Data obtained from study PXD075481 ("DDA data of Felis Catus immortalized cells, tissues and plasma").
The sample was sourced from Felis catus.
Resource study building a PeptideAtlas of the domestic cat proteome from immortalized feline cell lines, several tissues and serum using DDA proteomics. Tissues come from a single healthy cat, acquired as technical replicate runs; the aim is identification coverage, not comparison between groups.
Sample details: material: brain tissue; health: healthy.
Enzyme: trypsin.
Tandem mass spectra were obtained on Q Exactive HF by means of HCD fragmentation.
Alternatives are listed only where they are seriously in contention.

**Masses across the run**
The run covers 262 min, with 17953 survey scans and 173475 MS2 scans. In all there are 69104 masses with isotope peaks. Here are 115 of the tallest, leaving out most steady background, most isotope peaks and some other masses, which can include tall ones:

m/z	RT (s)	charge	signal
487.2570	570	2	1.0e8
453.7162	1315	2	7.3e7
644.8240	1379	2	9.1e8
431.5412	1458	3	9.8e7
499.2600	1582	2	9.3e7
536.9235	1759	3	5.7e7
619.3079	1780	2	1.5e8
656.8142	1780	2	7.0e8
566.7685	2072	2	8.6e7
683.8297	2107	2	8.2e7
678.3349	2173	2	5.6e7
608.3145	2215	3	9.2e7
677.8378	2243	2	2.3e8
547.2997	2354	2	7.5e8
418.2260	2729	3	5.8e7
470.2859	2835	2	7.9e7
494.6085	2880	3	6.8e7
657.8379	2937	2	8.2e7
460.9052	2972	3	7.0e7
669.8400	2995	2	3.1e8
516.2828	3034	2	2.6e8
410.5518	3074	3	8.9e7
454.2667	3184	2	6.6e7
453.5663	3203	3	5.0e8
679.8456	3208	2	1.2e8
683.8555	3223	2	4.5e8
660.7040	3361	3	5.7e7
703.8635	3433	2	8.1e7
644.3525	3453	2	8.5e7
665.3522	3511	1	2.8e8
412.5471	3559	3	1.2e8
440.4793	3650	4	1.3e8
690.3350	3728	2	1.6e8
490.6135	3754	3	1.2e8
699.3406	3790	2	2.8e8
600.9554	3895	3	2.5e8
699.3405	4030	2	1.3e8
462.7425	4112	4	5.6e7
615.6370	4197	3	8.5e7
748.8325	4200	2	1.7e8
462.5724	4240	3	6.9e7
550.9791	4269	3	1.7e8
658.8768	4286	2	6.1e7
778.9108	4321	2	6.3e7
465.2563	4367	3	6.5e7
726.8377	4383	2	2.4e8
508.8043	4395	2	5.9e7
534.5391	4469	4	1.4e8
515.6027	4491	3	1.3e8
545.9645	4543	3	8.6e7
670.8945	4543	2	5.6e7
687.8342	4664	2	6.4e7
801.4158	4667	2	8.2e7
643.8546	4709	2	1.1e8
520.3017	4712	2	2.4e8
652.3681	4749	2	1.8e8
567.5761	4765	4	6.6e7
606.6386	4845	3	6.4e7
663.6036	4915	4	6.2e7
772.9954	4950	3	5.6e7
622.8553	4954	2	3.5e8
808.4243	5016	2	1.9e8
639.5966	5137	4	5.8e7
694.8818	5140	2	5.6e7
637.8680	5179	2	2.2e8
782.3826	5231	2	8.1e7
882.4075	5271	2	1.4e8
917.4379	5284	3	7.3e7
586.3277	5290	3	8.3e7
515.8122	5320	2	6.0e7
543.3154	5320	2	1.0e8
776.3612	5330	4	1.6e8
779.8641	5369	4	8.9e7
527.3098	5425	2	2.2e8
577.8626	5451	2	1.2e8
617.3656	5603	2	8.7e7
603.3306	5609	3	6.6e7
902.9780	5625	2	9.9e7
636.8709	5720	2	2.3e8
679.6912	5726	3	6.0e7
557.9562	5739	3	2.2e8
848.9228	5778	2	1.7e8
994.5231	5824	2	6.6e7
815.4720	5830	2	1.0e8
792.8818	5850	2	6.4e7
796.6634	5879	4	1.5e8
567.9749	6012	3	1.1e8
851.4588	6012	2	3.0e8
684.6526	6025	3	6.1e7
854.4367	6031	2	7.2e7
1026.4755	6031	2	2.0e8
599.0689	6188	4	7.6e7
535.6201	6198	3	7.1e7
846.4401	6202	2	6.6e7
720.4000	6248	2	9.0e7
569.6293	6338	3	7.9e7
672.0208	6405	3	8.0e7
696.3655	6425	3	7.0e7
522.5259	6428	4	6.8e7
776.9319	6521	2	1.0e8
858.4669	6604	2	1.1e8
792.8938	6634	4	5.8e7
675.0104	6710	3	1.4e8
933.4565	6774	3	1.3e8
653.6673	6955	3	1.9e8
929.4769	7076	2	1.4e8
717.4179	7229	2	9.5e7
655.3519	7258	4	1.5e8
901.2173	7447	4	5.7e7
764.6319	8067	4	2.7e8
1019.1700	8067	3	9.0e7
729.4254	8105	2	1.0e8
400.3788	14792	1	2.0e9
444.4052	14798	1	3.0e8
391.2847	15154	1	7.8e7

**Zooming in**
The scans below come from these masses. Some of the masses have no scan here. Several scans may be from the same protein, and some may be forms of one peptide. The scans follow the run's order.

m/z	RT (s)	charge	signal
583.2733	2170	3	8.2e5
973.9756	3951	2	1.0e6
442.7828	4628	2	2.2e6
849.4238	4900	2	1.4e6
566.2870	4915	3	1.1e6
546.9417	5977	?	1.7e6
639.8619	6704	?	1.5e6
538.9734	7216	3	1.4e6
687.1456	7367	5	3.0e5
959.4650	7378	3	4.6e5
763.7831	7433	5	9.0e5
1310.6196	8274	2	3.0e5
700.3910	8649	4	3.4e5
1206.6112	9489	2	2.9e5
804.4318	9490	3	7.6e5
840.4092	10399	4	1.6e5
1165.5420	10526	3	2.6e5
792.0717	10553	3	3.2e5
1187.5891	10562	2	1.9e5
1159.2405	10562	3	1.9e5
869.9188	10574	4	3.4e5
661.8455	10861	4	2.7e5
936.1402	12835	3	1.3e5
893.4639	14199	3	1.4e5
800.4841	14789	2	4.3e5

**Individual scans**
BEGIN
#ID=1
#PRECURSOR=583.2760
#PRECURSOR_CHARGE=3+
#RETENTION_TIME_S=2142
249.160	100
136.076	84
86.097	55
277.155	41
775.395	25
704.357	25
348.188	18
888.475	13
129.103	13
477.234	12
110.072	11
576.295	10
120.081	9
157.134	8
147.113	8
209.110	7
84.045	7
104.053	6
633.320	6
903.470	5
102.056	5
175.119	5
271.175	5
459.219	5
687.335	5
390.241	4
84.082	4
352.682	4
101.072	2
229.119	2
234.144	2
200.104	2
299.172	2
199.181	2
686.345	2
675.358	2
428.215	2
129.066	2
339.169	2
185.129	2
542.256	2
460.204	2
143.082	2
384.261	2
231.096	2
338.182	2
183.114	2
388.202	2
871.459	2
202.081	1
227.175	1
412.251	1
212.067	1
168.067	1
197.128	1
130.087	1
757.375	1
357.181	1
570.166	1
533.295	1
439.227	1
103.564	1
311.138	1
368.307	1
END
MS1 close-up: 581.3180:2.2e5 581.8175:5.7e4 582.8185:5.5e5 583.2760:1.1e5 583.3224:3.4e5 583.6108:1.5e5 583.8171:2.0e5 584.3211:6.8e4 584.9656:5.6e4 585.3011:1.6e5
Marked peaks: {"immonium E-H2O": 84.045, "immonium Q": 101.072, "a1": 102.056, "immonium M": 104.053, "immonium H": 110.072, "immonium Y": 136.076, "y1": 175.119, "a2": 231.096, "y2": 338.182, "y3": 439.227, "y4": 576.295, "y5": 675.358, "y7": 903.470}
Sequence: EEMQNNVEVVHTYR (high)
Protein: N-myc downstream-regulated gene 1 protein (NDRG1, A0ABI7WEZ7)

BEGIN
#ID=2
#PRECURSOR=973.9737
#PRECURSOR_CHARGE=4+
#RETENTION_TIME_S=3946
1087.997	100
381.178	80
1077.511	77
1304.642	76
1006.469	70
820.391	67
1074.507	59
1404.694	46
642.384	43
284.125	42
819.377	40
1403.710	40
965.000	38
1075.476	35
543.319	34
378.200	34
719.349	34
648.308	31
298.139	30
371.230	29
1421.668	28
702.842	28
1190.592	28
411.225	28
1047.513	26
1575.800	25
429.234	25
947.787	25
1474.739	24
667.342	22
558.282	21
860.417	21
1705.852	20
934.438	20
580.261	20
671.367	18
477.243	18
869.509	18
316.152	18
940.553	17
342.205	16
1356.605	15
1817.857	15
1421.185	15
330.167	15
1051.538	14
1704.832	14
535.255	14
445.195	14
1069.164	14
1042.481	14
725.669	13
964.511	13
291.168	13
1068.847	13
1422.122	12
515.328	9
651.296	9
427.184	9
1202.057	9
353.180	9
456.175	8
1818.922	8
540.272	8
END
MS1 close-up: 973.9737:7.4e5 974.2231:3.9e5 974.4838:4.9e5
Marked peaks: {"PGE internal": 284.125, "y3": 291.168, "LDS-H2O internal": 298.139, "LDS internal": 316.152, "SLE internal": 330.167, "b3": 342.205, "y4": 378.200, "EPPG internal": 381.178, "b4-H2O": 411.225, "b4": 429.234, "DSLE internal": 445.195, "PEND internal": 456.175, "PPGEPG internal": 535.255, "y6": 580.261, "y7": 651.296, "b6": 671.367, "y14^2+": 702.842, "y21^3+": 725.669, "y17^2+": 860.417, "y31^3+": 1042.481, "b10": 1051.538, "y21^2+": 1087.997, "y23^2+": 1202.057, "y14": 1404.694, "y28^2+": 1421.668}
Sequence: LLDSLEPPGEPGPSTN[Deamidated]IPENDTVDGRDEKPAASDSSGK (low); or LLDSLEPPGEPGPSTNIPENDTVDGRDEKPAASDSSGK isolated at M+1 (very low)
Protein: PB1 domain-containing protein (TFG, A0ABI7X9T2)

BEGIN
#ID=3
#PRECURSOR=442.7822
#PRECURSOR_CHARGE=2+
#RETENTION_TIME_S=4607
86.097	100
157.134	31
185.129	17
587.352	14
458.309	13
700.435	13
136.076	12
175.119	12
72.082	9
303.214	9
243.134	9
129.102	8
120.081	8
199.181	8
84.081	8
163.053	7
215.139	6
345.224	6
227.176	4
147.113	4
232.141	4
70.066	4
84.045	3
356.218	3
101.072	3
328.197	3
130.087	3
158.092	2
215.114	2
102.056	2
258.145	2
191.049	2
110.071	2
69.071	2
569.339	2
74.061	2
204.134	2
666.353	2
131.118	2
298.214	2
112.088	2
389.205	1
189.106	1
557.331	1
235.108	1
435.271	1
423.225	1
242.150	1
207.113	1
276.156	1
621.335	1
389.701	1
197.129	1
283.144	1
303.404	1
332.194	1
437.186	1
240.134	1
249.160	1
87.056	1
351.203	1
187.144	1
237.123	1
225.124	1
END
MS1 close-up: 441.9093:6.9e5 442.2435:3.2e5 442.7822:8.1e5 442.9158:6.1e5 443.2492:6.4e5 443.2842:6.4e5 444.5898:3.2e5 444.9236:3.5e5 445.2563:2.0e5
Marked peaks: {"immonium E-H2O": 84.045, "immonium L/I": 86.097, "immonium E": 102.056, "immonium R-NH3": 112.088, "a2": 157.134, "y1-NH3": 158.092, "y1": 175.119, "b2": 185.129, "LL-CO internal": 199.181, "y2-NH3": 215.114, "LE-CO internal": 215.139, "LE-H2O internal": 225.124, "LL internal": 227.176, "y2": 232.141, "LE internal": 243.134, "b3": 298.214, "y3-NH3": 328.197, "y3": 345.224, "LLE internal": 356.218, "y4": 458.309, "y5-H2O": 569.339, "y5": 587.352, "y6": 700.435}
Sequence: ALLEILGR (very high)
Protein: Hydroxyacylglutathione hydrolase, mitochondrial (IGFALS, A0ABI7WDT4)

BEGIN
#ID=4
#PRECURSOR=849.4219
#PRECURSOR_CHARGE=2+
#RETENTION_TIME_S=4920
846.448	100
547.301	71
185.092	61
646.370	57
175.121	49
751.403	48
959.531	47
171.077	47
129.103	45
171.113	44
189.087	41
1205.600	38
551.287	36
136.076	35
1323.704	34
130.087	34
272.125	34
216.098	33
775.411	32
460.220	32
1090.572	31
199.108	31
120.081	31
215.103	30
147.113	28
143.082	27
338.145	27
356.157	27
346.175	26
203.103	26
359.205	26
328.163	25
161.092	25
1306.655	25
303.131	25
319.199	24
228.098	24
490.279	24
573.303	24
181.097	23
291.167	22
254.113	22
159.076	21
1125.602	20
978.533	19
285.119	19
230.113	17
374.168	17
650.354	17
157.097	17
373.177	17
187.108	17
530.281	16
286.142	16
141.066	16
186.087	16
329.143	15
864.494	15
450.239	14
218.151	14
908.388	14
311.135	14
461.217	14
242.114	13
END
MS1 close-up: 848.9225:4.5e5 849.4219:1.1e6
Marked peaks: {"immonium F": 120.081, "a2": 161.092, "b2-H2O": 171.077, "y1": 175.121, "b2": 189.087, "b3-H2O": 272.125, "EVG internal": 286.142, "b4-H2O": 373.177, "y4": 490.279, "y5": 547.301, "y6": 646.370, "y7": 775.411, "y8": 846.448, "y9": 959.531, "y10": 1090.572, "y11": 1205.600, "y12": 1306.655}
Sequence: STTTTDMIAEVGPAFR isolated at M+1 (very high)
Protein: ATP-dependent (S)-NAD(P)H-hydrate dehydratase (CARKD, A0ABI7WHA6)

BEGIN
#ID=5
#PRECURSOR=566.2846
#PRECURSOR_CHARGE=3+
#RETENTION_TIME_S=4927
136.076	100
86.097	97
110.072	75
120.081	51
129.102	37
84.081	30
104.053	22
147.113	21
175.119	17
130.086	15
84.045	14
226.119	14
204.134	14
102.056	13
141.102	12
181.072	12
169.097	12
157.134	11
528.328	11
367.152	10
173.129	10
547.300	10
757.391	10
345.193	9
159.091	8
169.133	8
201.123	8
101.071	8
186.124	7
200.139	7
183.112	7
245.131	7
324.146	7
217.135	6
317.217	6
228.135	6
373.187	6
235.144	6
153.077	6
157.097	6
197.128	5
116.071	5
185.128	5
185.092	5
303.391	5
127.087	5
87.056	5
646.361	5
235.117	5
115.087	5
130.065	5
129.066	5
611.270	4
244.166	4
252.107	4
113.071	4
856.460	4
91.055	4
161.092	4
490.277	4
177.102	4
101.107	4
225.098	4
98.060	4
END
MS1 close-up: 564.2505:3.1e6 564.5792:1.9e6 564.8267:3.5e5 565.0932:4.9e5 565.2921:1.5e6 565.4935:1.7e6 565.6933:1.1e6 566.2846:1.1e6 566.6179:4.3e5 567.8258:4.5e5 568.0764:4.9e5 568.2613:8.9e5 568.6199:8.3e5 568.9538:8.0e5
Marked peaks: {"immonium E-H2O": 84.045, "immonium L/I": 86.097, "immonium E": 102.056, "immonium M": 104.053, "immonium F": 120.081, "a2": 161.092, "y1": 175.119, "GPA internal": 226.119, "GPAF internal": 373.187, "y4": 490.277, "y5": 547.300, "y6": 646.361, "y7-H2O": 757.391}
Sequence: STTTTDMIAEVGPAFR (high)
Protein: ATP-dependent (S)-NAD(P)H-hydrate dehydratase (CARKD, A0ABI7WHA6)

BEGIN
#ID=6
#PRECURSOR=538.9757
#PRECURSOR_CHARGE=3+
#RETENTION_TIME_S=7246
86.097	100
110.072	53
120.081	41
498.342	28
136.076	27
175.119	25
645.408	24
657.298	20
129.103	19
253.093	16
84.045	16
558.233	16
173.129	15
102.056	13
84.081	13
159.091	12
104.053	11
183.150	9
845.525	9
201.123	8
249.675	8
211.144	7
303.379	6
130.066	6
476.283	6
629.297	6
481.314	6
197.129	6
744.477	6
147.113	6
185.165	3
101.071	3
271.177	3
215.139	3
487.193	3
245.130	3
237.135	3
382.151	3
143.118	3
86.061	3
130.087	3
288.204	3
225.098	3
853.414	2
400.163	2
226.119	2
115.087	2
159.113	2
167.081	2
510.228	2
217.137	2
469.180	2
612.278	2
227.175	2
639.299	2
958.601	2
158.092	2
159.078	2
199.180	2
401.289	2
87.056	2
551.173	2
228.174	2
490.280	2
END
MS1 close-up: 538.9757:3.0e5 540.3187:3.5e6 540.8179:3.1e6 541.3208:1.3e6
Marked peaks: {"immonium L/I": 86.097, "immonium H": 110.072, "immonium F": 120.081, "y1-NH3": 158.092, "SA internal": 159.078, "TV-CO internal": 173.129, "y1": 175.119, "PI-CO internal": 183.150, "LT-H2O internal": 197.129, "IL-CO internal": 199.180, "TV internal": 201.123, "PI internal": 211.144, "LT internal": 215.139, "a2": 225.098, "IL internal": 227.175, "FP internal": 245.130, "y4^2+": 249.675, "b2": 253.093, "y2-NH3": 271.177, "y2": 288.204, "b3-H2O": 382.151, "b3": 400.163, "y3": 401.289, "b4-H2O": 469.180, "y4-NH3": 481.314, "b4": 487.193, "y4": 498.342, "b5": 558.233, "b6-H2O": 639.299, "y5": 645.408, "b6": 657.298, "y6": 744.477, "y7": 845.525, "b8-H2O": 853.414, "y8": 958.601}
Sequence: HDFSAVLTVFPILR (very high)
Protein: Exocyst complex component 7 (EXOC7, A0ABI7XY91)

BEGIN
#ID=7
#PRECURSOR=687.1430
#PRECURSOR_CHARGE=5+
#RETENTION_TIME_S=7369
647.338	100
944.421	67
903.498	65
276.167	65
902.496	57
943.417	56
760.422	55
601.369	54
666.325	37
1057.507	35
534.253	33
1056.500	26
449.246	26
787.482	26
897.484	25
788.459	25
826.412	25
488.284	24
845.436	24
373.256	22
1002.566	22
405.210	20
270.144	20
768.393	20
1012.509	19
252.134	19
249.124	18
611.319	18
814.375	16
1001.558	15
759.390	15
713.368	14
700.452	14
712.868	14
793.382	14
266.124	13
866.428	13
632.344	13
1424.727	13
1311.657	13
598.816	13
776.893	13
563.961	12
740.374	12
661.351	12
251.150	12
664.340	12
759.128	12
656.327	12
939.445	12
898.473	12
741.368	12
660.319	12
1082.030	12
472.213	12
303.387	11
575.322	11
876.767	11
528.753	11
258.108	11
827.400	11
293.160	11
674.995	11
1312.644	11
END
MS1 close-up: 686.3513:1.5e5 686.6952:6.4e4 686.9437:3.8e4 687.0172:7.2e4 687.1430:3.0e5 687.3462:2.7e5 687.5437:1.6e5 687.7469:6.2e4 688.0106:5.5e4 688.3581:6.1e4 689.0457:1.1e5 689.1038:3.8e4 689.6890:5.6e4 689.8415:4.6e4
Marked peaks: {"a3": 270.144, "y2": 276.167, "y3": 405.210, "y7^2+": 449.246, "y4": 534.253, "y14^3+": 563.961, "y10^2+": 598.816, "y5": 647.338, "y11^2+": 656.327, "y17^3+": 664.340, "y12^2+": 712.868, "y12^2+ M+1": 713.368, "y20^3+": 759.390, "y6": 760.422, "y13-NH3^2+": 768.393, "y13^2+": 776.893, "y14^2+": 845.436, "y24^3+": 876.767, "y7": 897.484, "y8": 1012.509, "y19^2+": 1082.030, "y11": 1311.657, "y12": 1424.727}
Sequence: AEPTALGYHGSALGDSTLHQLDALDHLLEETR isolated at M+1 (very high)
Protein: Golgi associated, gamma adaptin ear containing, ARF binding protein 3 (GGA3, A0ABI8AJS6)

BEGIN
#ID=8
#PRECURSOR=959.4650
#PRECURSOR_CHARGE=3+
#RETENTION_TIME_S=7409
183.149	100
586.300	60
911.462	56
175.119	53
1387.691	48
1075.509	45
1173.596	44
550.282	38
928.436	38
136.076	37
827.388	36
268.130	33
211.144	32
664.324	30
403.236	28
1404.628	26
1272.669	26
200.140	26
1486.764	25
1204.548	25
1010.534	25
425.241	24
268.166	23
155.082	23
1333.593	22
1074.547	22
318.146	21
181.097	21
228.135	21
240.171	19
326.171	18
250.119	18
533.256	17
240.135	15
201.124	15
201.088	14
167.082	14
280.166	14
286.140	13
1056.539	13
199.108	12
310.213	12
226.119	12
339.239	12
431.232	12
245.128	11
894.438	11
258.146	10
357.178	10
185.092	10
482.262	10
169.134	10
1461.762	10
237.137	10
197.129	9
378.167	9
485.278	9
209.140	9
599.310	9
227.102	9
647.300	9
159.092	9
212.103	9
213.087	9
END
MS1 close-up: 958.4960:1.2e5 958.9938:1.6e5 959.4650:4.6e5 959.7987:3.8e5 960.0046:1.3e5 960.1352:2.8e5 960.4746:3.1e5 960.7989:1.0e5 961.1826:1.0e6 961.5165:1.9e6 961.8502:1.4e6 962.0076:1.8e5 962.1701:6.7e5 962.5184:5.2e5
Marked peaks: {"immonium Y": 136.076, "y1": 175.119, "GIG internal": 228.135, "b2-H2O": 240.135, "b2": 258.146, "PST-H2O internal": 268.130, "PST internal": 286.140, "GIGE internal": 357.178, "EFT internal": 378.167, "PTVPS internal": 482.262, "y4-NH3": 533.256, "y4": 550.282, "b11^2+": 586.300, "y5-NH3": 647.300, "y5": 664.324, "y6": 827.388, "y7": 928.436, "b10-H2O": 1056.539, "b10": 1074.547, "y8": 1075.509, "y9": 1204.548, "y10": 1333.593, "y11": 1404.628}
Sequence: EKYGIGEPTVPSTIAEEFTYNPFMR (very high)
Protein: Hydroxyacylglutathione hydrolase, mitochondrial (IGFALS, A0ABI7WDT4)
Apparently also in the isolation window: YGPIVDVYVPLDFYTR, 2+, precursor 959.00. Ions: b3 318.146, b4 431.232, y7 911.462, y8 1010.534, y9 1173.596, y10 1272.669, y11 1387.691, y12 1486.764

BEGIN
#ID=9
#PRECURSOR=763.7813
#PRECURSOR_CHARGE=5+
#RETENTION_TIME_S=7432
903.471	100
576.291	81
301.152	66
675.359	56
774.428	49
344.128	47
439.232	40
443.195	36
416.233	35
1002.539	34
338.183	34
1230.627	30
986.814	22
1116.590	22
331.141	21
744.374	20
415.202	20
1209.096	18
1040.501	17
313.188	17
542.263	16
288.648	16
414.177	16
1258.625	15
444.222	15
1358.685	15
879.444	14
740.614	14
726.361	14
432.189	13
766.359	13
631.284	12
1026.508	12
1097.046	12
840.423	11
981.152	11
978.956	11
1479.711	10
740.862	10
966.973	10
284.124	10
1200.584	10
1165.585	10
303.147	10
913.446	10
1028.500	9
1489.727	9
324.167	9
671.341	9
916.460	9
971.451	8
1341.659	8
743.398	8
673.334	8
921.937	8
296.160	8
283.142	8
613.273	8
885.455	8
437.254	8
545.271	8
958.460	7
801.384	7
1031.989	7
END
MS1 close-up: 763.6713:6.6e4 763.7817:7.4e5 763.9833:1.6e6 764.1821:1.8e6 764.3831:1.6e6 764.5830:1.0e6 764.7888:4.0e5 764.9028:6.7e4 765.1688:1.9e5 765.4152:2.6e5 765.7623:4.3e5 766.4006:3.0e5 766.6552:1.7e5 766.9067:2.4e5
Relative to scan 1, the neutral mass is about 2067.06 Da heavier. The peaks in common include scan 1's y2, y3, y4, y5 and y7.
Marked peaks: {"TQA-H2O internal": 283.142, "y4^2+": 288.648, "TQA internal": 301.152, "QAL internal": 313.188, "VSH internal": 324.167, "SGW internal": 331.141, "y2": 338.183, "PDM internal": 344.128, "a4": 416.233, "SGWT internal": 432.189, "VSHL internal": 437.254, "y3": 439.232, "PDMV internal": 443.195, "b4": 444.222, "PDMVV internal": 542.263, "b5": 545.271, "y4": 576.291, "y11-NH3^2+": 671.341, "b6": 673.334, "y5": 675.359, "b7-H2O": 726.361, "b7": 744.374, "y6": 774.428, "y13-NH3^2+": 801.384, "b8-NH3": 840.423, "y7-H2O": 885.455, "y7": 903.471, "y16-NH3^2+": 958.460, "y16^2+": 966.973, "y25^3+": 986.814, "y8": 1002.539, "y17-NH3^2+": 1031.989, "y17^2+": 1040.501, "y18^2+": 1097.046, "y9": 1116.590, "y19^2+": 1165.585, "b11": 1200.584, "y20^2+": 1209.096, "y10": 1230.627, "y21^2+": 1258.625, "y11-NH3": 1341.659, "y11": 1358.685, "y25^2+": 1479.711, "y12": 1489.727}
Sequence: ISGWTQALPDMVVSHLFGKEEMQNNVEVVHTYR (very high)
Protein: N-myc downstream-regulated gene 1 protein (NDRG1, A0ABI7WEZ7)

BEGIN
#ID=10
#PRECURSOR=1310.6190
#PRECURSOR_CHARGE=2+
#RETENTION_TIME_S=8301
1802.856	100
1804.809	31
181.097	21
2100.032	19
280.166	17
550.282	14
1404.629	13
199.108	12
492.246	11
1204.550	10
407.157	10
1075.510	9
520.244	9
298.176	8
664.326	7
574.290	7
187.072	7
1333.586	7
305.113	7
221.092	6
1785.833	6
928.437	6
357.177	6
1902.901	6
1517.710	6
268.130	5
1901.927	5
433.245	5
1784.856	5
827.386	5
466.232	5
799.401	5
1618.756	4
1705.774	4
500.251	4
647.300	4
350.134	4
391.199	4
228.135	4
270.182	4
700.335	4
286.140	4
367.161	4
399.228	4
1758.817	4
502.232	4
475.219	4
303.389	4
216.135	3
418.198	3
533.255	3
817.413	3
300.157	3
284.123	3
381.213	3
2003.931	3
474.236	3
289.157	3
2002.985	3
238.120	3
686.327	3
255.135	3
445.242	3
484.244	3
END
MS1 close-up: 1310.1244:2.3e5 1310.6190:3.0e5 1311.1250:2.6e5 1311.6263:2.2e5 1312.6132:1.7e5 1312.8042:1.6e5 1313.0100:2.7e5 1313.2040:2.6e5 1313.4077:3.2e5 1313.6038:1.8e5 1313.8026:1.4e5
Marked peaks: {"PT-H2O internal": 181.097, "GE internal": 187.072, "PT internal": 199.108, "b2": 221.092, "GIG internal": 228.135, "PST-H2O internal": 268.130, "PTV-H2O internal": 280.166, "GEP internal": 284.123, "PST internal": 286.140, "PTV internal": 298.176, "IGE internal": 300.157, "GIGE internal": 357.177, "b4": 391.199, "PSTI internal": 399.228, "a5": 492.246, "b5-H2O": 502.232, "b5": 520.244, "y4-NH3": 533.255, "y4": 550.282, "y5-NH3": 647.300, "y5": 664.326, "b7-H2O": 700.335, "b8-H2O": 799.401, "b8": 817.413, "y6": 827.386, "y7": 928.437, "y8": 1075.510, "y9": 1204.550, "y10": 1333.586, "y11": 1404.629, "y12": 1517.710, "y13": 1618.756, "y14": 1705.774, "y15-H2O": 1784.856, "y15-NH3": 1785.833, "y15": 1802.856, "y16": 1901.927, "y17": 2002.985, "y18": 2100.032}
Sequence: YGIGEPTVPSTIAEEFTYNPFMR isolated at M+1 (very high)
Protein: Hydroxyacylglutathione hydrolase, mitochondrial (IGFALS, A0ABI7WDT4)

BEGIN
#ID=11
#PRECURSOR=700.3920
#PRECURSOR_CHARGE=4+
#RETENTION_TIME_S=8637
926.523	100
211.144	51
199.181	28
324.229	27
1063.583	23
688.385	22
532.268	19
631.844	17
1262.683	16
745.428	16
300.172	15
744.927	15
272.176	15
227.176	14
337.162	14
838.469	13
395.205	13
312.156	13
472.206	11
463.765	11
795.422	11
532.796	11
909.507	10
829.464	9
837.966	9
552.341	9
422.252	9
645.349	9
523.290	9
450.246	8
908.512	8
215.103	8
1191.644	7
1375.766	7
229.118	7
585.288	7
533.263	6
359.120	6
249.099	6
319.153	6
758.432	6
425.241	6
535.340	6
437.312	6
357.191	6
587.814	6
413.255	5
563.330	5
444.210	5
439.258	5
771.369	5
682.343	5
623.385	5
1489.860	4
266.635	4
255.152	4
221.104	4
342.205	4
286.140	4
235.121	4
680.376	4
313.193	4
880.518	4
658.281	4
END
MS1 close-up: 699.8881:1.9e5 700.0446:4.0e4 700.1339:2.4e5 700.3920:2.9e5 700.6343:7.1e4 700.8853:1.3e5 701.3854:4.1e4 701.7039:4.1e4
Marked peaks: {"II-CO internal": 199.181, "PI internal": 211.144, "b2": 215.103, "II internal": 227.176, "ID internal": 229.118, "HP internal": 235.121, "y4^2+": 266.635, "LW-CO internal": 272.176, "DGL internal": 286.140, "LW internal": 300.172, "b3": 312.156, "PII internal": 324.229, "AQH internal": 337.162, "IID internal": 342.205, "GLW internal": 357.191, "DADG internal": 359.120, "y3": 395.205, "LWL internal": 413.255, "b4": 425.241, "PIII internal": 437.312, "IAQH internal": 450.246, "y8^2+": 463.765, "y4": 532.268, "PIIID internal": 552.341, "y10-NH3^2+": 587.814, "y11^2+": 631.844, "y5": 645.349, "y12^2+": 688.385, "y13^2+": 744.927, "y13^2+ M+1": 745.428, "y6": 758.432, "y7": 829.464, "y14^2+": 837.966, "y14^2+ M+1": 838.469, "y8": 926.523, "y9": 1063.583, "y10": 1191.644, "y11": 1262.683, "y12": 1375.766}
Sequence: DVPIIIDADGLWLIAQHPALIHGYR isolated at M+2 (very high)
Protein: ATP-dependent (S)-NAD(P)H-hydrate dehydratase (CARKD, A0ABI7WHA6)

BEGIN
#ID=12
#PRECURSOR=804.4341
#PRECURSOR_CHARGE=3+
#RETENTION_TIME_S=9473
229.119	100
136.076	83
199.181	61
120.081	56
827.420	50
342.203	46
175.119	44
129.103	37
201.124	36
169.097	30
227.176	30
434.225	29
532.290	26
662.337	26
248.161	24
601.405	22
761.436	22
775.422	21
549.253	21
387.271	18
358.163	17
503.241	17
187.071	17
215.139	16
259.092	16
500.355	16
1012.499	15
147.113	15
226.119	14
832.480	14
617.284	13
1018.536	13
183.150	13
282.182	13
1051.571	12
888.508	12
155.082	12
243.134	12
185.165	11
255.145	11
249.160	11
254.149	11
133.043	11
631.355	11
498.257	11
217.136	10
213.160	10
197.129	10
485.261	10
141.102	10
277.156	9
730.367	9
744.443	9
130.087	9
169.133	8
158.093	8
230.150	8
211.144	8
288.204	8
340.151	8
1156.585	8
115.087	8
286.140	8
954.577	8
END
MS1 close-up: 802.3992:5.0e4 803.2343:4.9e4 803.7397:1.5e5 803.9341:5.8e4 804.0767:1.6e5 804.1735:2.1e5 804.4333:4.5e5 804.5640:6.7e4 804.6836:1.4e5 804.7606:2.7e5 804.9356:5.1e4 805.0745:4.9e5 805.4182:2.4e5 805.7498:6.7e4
Marked peaks: {"y1-H2O": 129.103, "y1-NH3": 130.087, "immonium Y": 136.076, "y1": 147.113, "a2": 201.124, "b2": 229.119, "y2-H2O": 230.150, "y2": 248.161, "LPA internal": 282.182, "IDG internal": 286.140, "b3": 342.203, "y4": 434.225, "PALTD internal": 498.257, "y5": 549.253, "y6": 662.337, "y12^2+": 730.367, "y7": 775.422, "y8": 888.508, "y9": 1051.571, "y20^2+": 1156.585}
Sequence: VELLPALTDNYMYLIIDGETK (very high)
Protein: Hydroxyacylglutathione hydrolase, mitochondrial (IGFALS, A0ABI7WDT4)

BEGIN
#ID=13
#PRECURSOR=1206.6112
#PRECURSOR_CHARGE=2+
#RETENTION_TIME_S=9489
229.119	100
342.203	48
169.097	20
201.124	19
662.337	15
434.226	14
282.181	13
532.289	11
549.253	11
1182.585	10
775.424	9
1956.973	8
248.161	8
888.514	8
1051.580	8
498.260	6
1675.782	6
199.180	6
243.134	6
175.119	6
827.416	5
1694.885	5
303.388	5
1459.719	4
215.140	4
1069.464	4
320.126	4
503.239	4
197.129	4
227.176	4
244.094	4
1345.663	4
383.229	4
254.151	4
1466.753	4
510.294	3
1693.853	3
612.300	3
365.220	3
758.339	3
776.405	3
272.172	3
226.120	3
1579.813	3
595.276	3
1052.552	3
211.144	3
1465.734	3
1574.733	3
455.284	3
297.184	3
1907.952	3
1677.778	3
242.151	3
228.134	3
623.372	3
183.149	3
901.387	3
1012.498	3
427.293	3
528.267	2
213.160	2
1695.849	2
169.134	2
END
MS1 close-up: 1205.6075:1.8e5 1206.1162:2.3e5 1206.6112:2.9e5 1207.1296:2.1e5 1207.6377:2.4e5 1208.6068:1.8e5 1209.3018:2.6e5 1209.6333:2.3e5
Marked peaks: {"PA internal": 169.097, "LP-CO internal": 183.149, "LT-H2O internal": 197.129, "LL-CO internal": 199.180, "a2": 201.124, "LP internal": 211.144, "LT internal": 215.140, "LL internal": 227.176, "b2": 229.119, "EL internal": 243.134, "y2": 248.161, "LPA internal": 282.181, "b3": 342.203, "PALT internal": 383.229, "a4": 427.293, "y4": 434.226, "b4": 455.284, "PALTD internal": 498.260, "y5": 549.253, "PALTDN internal": 612.300, "b6": 623.372, "y6": 662.337, "y7": 775.424, "y8": 888.514, "y9": 1051.580, "y10": 1182.585, "y11": 1345.663, "y12": 1459.719, "y13": 1574.733, "y14": 1675.782, "y17": 1956.973}
Sequence: VELLPALTDNYMYLIIDGETK isolated at M+1 (high)
Protein: Hydroxyacylglutathione hydrolase, mitochondrial (IGFALS, A0ABI7WDT4)

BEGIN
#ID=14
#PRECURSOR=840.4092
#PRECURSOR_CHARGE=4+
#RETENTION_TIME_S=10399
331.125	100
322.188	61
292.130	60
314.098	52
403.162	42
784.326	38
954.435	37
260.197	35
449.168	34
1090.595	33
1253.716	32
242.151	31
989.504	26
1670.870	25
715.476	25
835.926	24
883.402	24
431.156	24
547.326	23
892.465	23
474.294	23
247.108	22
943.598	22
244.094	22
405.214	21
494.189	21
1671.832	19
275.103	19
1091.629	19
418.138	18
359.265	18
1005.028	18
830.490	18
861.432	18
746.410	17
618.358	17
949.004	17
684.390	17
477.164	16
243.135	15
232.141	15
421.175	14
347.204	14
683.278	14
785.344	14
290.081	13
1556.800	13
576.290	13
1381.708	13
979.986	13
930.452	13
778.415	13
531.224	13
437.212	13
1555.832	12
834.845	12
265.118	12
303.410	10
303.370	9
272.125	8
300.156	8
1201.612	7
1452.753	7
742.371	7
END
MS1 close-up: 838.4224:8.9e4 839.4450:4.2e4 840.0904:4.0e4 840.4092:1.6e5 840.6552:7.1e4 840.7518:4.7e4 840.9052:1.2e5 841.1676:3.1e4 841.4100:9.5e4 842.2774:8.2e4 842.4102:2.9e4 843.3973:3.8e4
Marked peaks: {"y2": 322.188, "y3": 437.212, "y5": 683.278, "y6": 784.326, "y7": 883.402, "b16^2+": 930.452, "y8": 954.435, "b17^2+": 979.986, "b10": 1201.612}
Sequence: KKMDLIDLEDETIDAEVMNSLAVTMDDFR isolated at M+1 (high)
Protein: Transitional endoplasmic reticulum ATPase (VCP, A0ABI7XMA1)

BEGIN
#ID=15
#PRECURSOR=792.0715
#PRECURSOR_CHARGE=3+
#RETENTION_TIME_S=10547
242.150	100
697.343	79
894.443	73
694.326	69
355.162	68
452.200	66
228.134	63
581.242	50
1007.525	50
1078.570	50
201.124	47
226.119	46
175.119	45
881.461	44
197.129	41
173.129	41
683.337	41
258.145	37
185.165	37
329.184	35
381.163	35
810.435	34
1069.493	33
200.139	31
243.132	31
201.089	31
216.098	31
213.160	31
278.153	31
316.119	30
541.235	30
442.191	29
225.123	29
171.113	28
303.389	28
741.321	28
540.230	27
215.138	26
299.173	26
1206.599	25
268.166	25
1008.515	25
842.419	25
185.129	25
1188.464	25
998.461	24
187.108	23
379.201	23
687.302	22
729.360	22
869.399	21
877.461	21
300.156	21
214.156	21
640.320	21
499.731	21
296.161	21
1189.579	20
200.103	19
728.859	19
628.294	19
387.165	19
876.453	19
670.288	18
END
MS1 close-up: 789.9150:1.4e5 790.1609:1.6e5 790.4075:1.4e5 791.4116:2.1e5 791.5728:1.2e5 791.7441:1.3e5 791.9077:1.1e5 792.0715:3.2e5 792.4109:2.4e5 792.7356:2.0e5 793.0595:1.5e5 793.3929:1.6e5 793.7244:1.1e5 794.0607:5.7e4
Marked peaks: {"a2": 214.156, "b2-NH3": 225.123, "b2": 242.150, "y2": 278.153, "AVQ internal": 299.173, "EAV internal": 300.156, "b3": 329.184, "PQE internal": 355.162, "y3": 381.163, "WEA internal": 387.165, "SPQE internal": 442.191, "y4": 452.200, "y5": 581.242, "PQEWE internal": 670.288, "b6": 683.337, "y6": 694.326, "PQEWEA internal": 741.321, "y8": 894.443, "b8": 998.461, "y9": 1007.525, "b9": 1069.493, "y10": 1078.570}
Sequence: IQSPQEWEAVQALTVLEACMK (very high)
Protein: Golgi associated, gamma adaptin ear containing, ARF binding protein 3 (GGA3, A0ABI8AJS6)

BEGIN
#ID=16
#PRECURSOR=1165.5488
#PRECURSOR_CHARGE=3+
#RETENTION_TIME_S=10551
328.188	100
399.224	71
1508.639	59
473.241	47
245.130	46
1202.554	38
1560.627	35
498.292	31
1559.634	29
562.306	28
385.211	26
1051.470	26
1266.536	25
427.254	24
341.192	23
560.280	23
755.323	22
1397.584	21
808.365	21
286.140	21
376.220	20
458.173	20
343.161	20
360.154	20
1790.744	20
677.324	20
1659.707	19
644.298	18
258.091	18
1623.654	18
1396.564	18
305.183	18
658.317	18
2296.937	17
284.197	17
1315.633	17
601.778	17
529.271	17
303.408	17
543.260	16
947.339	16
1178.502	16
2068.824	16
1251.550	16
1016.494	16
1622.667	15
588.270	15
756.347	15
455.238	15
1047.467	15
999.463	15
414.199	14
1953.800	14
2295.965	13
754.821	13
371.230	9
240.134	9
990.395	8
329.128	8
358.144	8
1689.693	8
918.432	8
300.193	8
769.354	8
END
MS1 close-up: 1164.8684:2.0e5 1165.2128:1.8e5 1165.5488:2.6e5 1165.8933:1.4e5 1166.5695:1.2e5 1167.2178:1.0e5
Marked peaks: {"VEG internal": 286.140, "y3": 305.183, "PC[Carbamidomethyl]A internal": 329.128, "y4": 376.220, "VEGL internal": 399.224, "PC[Carbamidomethyl]AE internal": 458.173, "b5-NH3": 543.260, "b5": 560.280, "y5": 562.306, "y6": 677.324, "y13^2+": 754.821, "y13^2+ M+1": 755.323, "b7-NH3": 769.354, "y7": 808.365, "y9": 1051.470, "y11": 1251.550, "y13": 1508.639, "y14": 1623.654}
Sequence: FALNNPEM[Oxidation]VEGLVLINVN[Deamidated]PC[Carbamidomethyl]AEGWMDWAASK isolated at M+2 (low); or FALNNPEM[Oxidation]VEGLVLIN[Deamidated]VNPC[Carbamidomethyl]AEGWMDWAASK isolated at M+2 (very low); or FALNNPEM[Oxidation]VEGLVLINVNPC[Carbamidomethyl]AEGWMDWAASK isolated at M+3 (very low)
Protein: N-myc downstream-regulated gene 1 protein (NDRG1, A0ABI7WEZ7)

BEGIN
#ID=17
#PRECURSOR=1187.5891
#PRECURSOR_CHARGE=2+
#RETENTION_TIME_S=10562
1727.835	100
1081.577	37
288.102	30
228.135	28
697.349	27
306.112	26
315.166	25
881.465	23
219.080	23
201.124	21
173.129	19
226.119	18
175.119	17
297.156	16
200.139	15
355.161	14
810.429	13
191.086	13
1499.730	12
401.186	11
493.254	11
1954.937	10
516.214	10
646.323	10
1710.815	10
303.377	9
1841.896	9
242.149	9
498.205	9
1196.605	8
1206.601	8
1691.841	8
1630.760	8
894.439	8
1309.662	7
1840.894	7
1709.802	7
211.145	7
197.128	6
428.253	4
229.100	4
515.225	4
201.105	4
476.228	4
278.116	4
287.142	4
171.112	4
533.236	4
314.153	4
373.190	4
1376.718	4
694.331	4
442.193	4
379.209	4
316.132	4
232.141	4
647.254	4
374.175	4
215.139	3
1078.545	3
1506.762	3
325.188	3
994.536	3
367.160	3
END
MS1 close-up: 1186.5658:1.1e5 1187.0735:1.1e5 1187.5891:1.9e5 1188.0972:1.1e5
Same neutral mass as scan 15, at another charge and at about the same time. The peaks in common include scan 15's b2, y6, y8 and y10.
Marked peaks: {"b2": 242.149, "y6": 694.331, "y8": 894.439, "y10": 1078.545, "y11": 1206.601, "y13": 1376.718, "y15": 1691.841}
Sequence: IQSPQEWEAVQALTVLEACMK (moderate)
Protein: Golgi associated, gamma adaptin ear containing, ARF binding protein 3 (GGA3, A0ABI8AJS6), if the peptide is right

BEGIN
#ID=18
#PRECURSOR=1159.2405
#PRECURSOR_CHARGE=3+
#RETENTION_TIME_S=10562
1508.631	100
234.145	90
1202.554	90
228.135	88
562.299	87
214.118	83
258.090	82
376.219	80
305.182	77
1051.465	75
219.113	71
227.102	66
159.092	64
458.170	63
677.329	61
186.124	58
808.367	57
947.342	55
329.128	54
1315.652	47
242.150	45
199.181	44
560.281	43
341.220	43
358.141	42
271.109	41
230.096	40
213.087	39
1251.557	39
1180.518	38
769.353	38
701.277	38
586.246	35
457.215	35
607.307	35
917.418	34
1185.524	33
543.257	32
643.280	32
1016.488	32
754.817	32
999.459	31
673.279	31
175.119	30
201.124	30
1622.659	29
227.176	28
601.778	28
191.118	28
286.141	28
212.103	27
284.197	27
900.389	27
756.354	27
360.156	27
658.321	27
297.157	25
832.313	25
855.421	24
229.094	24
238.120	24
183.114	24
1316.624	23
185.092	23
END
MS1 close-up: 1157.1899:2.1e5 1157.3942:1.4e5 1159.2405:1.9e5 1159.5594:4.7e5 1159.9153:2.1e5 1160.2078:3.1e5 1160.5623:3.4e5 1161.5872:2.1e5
Marked peaks: {"immonium W": 159.092, "NV-CO internal": 186.124, "a2": 191.118, "LI-CO internal": 199.181, "NP internal": 212.103, "NV internal": 214.118, "b2": 219.113, "PE internal": 227.102, "LI internal": 227.176, "LN internal": 228.135, "NN internal": 229.094, "PC[Carbamidomethyl]-CO internal": 230.096, "y2": 234.145, "PC[Carbamidomethyl] internal": 258.090, "VEG internal": 286.141, "y3": 305.182, "PC[Carbamidomethyl]A internal": 329.128, "LIN internal": 341.220, "PEM internal": 358.141, "EMV internal": 360.156, "y4": 376.219, "PEMV internal": 457.215, "PC[Carbamidomethyl]AE internal": 458.170, "b5-NH3": 543.257, "b5": 560.281, "y5": 562.299, "PEMVEG internal": 643.280, "y6": 677.329, "PC[Carbamidomethyl]AEGW internal": 701.277, "y13^2+": 754.817, "b7-NH3": 769.353, "y7": 808.367, "b8-NH3": 900.389, "b8": 917.418, "b9-NH3": 999.459, "b9": 1016.488, "y9": 1051.465, "y10": 1180.518, "b11-NH3": 1185.524, "b11": 1202.554, "y11": 1251.557, "y13": 1508.631, "y14": 1622.659}
Sequence: FALNNPEMVEGLVLINVNPC[Carbamidomethyl]AEGWMDWAASK (very high)
Protein: N-myc downstream-regulated gene 1 protein (NDRG1, A0ABI7WEZ7)

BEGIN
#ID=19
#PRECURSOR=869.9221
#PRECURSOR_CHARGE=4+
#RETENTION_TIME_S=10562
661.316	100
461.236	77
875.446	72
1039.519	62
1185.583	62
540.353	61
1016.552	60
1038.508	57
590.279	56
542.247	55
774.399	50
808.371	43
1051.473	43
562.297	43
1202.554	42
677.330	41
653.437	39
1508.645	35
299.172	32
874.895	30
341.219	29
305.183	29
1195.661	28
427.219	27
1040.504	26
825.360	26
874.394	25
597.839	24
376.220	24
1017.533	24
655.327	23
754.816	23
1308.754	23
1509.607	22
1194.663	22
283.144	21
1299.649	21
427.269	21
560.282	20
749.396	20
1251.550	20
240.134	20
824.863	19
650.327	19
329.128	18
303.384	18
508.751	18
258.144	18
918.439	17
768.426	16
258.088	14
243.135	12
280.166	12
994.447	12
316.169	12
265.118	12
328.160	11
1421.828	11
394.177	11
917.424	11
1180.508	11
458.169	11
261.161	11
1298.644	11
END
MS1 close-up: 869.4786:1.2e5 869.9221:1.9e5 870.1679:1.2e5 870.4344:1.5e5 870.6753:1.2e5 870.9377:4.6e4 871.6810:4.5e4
Marked peaks: {"ALN internal": 299.172, "y3": 305.183, "NVN internal": 328.160, "PC[Carbamidomethyl]A internal": 329.128, "LIN internal": 341.219, "y4": 376.220, "PC[Carbamidomethyl]AE internal": 458.169, "b5": 560.282, "y5": 562.297, "y6": 677.330, "y13^2+": 754.816, "y7": 808.371, "b8": 917.424, "y8": 994.447, "y9": 1051.473, "y10": 1180.508, "b11": 1202.554, "y11": 1251.550, "y13": 1508.645}
Sequence: FALNNPEMVEGLVLINVNPC[Carbamidomethyl]AEGWMDWAASK isolated at M+1 (moderate); or FALNNPEMVEGLVLIN[Deamidated]VNPC[Carbamidomethyl]AEGWMDWAASK (very low); or FALNNPEMVEGLVLINVN[Deamidated]PC[Carbamidomethyl]AEGWMDWAASK (very low)
Protein: N-myc downstream-regulated gene 1 protein (NDRG1, A0ABI7WEZ7)

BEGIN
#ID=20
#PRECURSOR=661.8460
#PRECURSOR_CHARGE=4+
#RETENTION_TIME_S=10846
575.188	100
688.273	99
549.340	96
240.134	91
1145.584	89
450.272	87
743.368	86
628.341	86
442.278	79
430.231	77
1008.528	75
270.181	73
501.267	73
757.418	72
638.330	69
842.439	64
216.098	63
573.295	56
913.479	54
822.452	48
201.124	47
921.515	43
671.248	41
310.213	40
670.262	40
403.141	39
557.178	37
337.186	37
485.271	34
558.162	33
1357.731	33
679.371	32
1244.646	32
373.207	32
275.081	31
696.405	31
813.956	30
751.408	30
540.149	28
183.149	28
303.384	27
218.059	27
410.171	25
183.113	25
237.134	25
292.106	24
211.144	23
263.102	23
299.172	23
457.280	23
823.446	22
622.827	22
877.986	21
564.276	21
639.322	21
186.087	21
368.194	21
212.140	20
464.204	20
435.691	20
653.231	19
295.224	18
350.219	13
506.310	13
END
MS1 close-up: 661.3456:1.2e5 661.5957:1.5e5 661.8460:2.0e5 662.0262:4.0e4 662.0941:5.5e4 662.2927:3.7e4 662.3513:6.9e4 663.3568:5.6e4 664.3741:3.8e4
Marked peaks: {"LS-H2O internal": 183.113, "GQ internal": 186.087, "LS internal": 201.124, "SGA internal": 216.098, "b2": 218.059, "VH internal": 237.134, "LGV internal": 270.181, "b3": 275.081, "GALG internal": 299.172, "LVH internal": 350.219, "y3": 373.207, "b4": 403.141, "y4": 430.231, "y5": 501.267, "b6-H2O": 557.178, "b6-NH3": 558.162, "y10^2+": 573.295, "b6": 575.188, "y11^2+": 622.827, "y6": 638.330, "b7-H2O": 670.262, "b7-NH3": 671.248, "y12^2+": 679.371, "b7": 688.273, "y7": 751.408, "y14^2+": 757.418, "y15^2+": 813.956, "y8": 822.452, "y17^2+": 877.986, "y18^2+": 921.515, "y9": 1008.528, "y10": 1145.584, "y11": 1244.646, "y12": 1357.731}
Sequence: C[Carbamidomethyl]GGQGDLLSGALGVLVHWALHAGPEK isolated at M+2 (very high)
Protein: ATP-dependent (S)-NAD(P)H-hydrate dehydratase (CARKD, A0ABI7WHA6)

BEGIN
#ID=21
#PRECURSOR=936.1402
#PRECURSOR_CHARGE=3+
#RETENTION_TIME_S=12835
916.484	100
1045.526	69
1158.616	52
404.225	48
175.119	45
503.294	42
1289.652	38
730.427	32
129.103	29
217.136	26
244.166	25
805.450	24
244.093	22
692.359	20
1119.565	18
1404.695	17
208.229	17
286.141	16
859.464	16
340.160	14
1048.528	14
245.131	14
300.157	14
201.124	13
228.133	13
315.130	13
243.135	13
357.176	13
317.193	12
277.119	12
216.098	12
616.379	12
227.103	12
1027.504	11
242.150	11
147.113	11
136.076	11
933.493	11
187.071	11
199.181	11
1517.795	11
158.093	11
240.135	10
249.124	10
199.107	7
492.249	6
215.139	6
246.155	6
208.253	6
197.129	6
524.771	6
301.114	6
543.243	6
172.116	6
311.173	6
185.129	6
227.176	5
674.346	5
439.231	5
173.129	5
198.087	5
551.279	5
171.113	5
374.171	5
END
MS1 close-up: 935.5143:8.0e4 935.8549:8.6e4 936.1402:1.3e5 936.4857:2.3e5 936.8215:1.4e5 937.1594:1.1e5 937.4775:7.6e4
Marked peaks: {"y1-NH3": 158.093, "GL internal": 171.113, "SL-CO internal": 173.129, "y1": 175.119, "AL internal": 185.129, "DA internal": 187.071, "LI-CO internal": 199.181, "SL internal": 201.124, "LE-CO internal": 215.139, "QD-CO internal": 216.098, "LM-CO internal": 217.136, "LI internal": 227.176, "NI internal": 228.133, "IQ internal": 242.150, "LE internal": 243.135, "QD internal": 244.093, "LM internal": 245.131, "y2": 246.155, "TF internal": 249.124, "LDG internal": 286.141, "DAL internal": 300.157, "GEN internal": 301.114, "QDA internal": 315.130, "y3": 317.193, "IQD internal": 357.176, "y4": 404.225, "b4": 492.249, "y5": 503.294, "b9^2+": 524.771, "b10-H2O^2+": 551.279, "y6": 616.379, "b12^2+": 674.346, "b6": 692.359, "y7": 730.427, "b7": 805.450, "y8": 859.464, "y9": 916.484, "b8": 933.493, "y10-H2O": 1027.504, "y10": 1045.526, "b9": 1048.528, "b10": 1119.565, "y11": 1158.616, "y12": 1289.652, "b13": 1404.695, "b14": 1517.795}
Sequence: KTFDSLIQDALDGLMLEGENIVSAAR (very high)
Protein: Exocyst complex component 7 (EXOC7, A0ABI7XY91)

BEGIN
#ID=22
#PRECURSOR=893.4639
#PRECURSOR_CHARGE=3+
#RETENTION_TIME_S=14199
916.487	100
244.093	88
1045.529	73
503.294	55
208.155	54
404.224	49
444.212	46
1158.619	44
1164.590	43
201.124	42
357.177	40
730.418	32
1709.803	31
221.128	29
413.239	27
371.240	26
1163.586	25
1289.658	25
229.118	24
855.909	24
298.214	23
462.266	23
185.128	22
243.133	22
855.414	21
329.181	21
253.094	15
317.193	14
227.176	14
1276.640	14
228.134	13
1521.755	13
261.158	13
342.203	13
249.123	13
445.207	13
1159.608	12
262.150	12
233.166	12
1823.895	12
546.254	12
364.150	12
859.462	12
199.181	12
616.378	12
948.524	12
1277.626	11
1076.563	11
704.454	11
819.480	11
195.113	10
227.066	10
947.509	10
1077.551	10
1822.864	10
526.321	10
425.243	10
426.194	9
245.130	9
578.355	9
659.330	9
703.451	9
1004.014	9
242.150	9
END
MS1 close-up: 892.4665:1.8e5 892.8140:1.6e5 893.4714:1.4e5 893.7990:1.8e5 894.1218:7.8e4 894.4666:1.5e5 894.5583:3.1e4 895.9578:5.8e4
Against scan 21, this peptide measures about 128.03 Da lighter. Shared peaks include scan 21's y5, y6, y7, y8, y9, y10, y11 and y12.
Marked peaks: {"a2": 221.128, "b2": 249.123, "y3": 317.193, "VSAA internal": 329.181, "IQD internal": 357.177, "b3": 364.150, "y4": 404.224, "y5": 503.294, "b5-H2O": 546.254, "y6": 616.378, "b6-H2O": 659.330, "y7": 730.418, "y8": 859.462, "y9": 916.487, "y10": 1045.529, "y11": 1158.619, "y12": 1289.658}
Sequence: TFDSLIQDALDGLMLEGENIVSAAR (very high)
Protein: Exocyst complex component 7 (EXOC7, A0ABI7XY91)

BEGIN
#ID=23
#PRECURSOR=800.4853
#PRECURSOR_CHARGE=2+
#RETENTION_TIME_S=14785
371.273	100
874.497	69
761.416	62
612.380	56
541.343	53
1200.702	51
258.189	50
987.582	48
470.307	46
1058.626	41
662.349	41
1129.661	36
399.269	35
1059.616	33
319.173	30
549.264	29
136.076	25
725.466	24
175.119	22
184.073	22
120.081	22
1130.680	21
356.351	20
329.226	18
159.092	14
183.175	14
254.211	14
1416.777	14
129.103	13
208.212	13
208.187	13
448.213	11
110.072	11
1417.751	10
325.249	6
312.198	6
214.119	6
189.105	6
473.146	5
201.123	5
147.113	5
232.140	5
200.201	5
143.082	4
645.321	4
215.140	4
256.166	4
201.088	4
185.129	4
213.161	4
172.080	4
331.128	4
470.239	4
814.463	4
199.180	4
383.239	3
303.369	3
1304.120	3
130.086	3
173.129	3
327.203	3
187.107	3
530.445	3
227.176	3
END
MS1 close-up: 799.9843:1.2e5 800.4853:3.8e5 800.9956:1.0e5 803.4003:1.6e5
Marked peaks: no ion series assigned
Sequence: unassigned

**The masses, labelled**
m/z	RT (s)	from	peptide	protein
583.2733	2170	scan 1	EEMQNNVEVVHTYR	NDRG1
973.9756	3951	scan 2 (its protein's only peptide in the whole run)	LLDSLEPPGEPGPSTN[Deamidated]IPENDTVDGRDEKPAASDSSGK (uncertain)	TFG (rests on one peptide)
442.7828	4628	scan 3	ALLEILGR	IGFALS
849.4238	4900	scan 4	STTTTDMIAEVGPAFR isolated at M+1	CARKD
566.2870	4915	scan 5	STTTTDMIAEVGPAFR	CARKD
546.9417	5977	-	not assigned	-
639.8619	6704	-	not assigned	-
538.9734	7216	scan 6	HDFSAVLTVFPILR	EXOC7
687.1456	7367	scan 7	AEPTALGYHGSALGDSTLHQLDALDHLLEETR isolated at M+1	GGA3
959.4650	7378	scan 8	EKYGIGEPTVPSTIAEEFTYNPFMR	IGFALS
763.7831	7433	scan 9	ISGWTQALPDMVVSHLFGKEEMQNNVEVVHTYR	NDRG1
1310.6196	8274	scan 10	YGIGEPTVPSTIAEEFTYNPFMR isolated at M+1	IGFALS
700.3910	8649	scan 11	DVPIIIDADGLWLIAQHPALIHGYR isolated at M+2	CARKD
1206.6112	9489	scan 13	VELLPALTDNYMYLIIDGETK isolated at M+1	IGFALS
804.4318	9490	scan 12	VELLPALTDNYMYLIIDGETK	IGFALS
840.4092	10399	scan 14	KKMDLIDLEDETIDAEVMNSLAVTMDDFR isolated at M+1	VCP
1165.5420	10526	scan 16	FALNNPEM[Oxidation]VEGLVLINVN[Deamidated]PC[Carbamidomethyl]AEGWMDWAASK isolated at M+2 (uncertain)	NDRG1
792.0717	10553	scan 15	IQSPQEWEAVQALTVLEACMK	GGA3
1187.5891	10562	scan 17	IQSPQEWEAVQALTVLEACMK (uncertain)	GGA3, if the peptide is right
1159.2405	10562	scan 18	FALNNPEMVEGLVLINVNPC[Carbamidomethyl]AEGWMDWAASK	NDRG1
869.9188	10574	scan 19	FALNNPEMVEGLVLINVNPC[Carbamidomethyl]AEGWMDWAASK isolated at M+1 (uncertain)	NDRG1
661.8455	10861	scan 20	C[Carbamidomethyl]GGQGDLLSGALGVLVHWALHAGPEK isolated at M+2	CARKD
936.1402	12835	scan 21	KTFDSLIQDALDGLMLEGENIVSAAR	EXOC7
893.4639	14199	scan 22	TFDSLIQDALDGLMLEGENIVSAAR	EXOC7
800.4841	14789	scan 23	not assigned	-

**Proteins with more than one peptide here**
- Scans 1, 9, 16, 18 and 19: 3 peptides of N-myc downstream-regulated gene 1 protein (NDRG1, A0ABI7WEZ7). These scans cover residues 158-221 of its 393 residues.
- Scans 3, 8, 10, 12 and 13: 4 peptides of Hydroxyacylglutathione hydrolase, mitochondrial (IGFALS, A0ABI7WDT4). These scans cover residues 52-72, 204-211 and 251-275 of its 524 residues.
- Scans 4, 5, 11 and 20: 3 peptides of ATP-dependent (S)-NAD(P)H-hydrate dehydratase (CARKD, A0ABI7WHA6). These scans cover residues 146-170, 241-266 and 298-313 of its 318 residues.
- Scans 6, 21 and 22: 3 peptides of Exocyst complex component 7 (EXOC7, A0ABI7XY91). These scans cover residues 405-430 and 436-449 of its 747 residues.
- Scans 7 and 15: 2 peptides of Golgi associated, gamma adaptin ear containing, ARF binding protein 3 (GGA3, A0ABI8AJS6). These scans cover residues 74-94 and 513-544 of its 744 residues. Scan 17 may belong here too.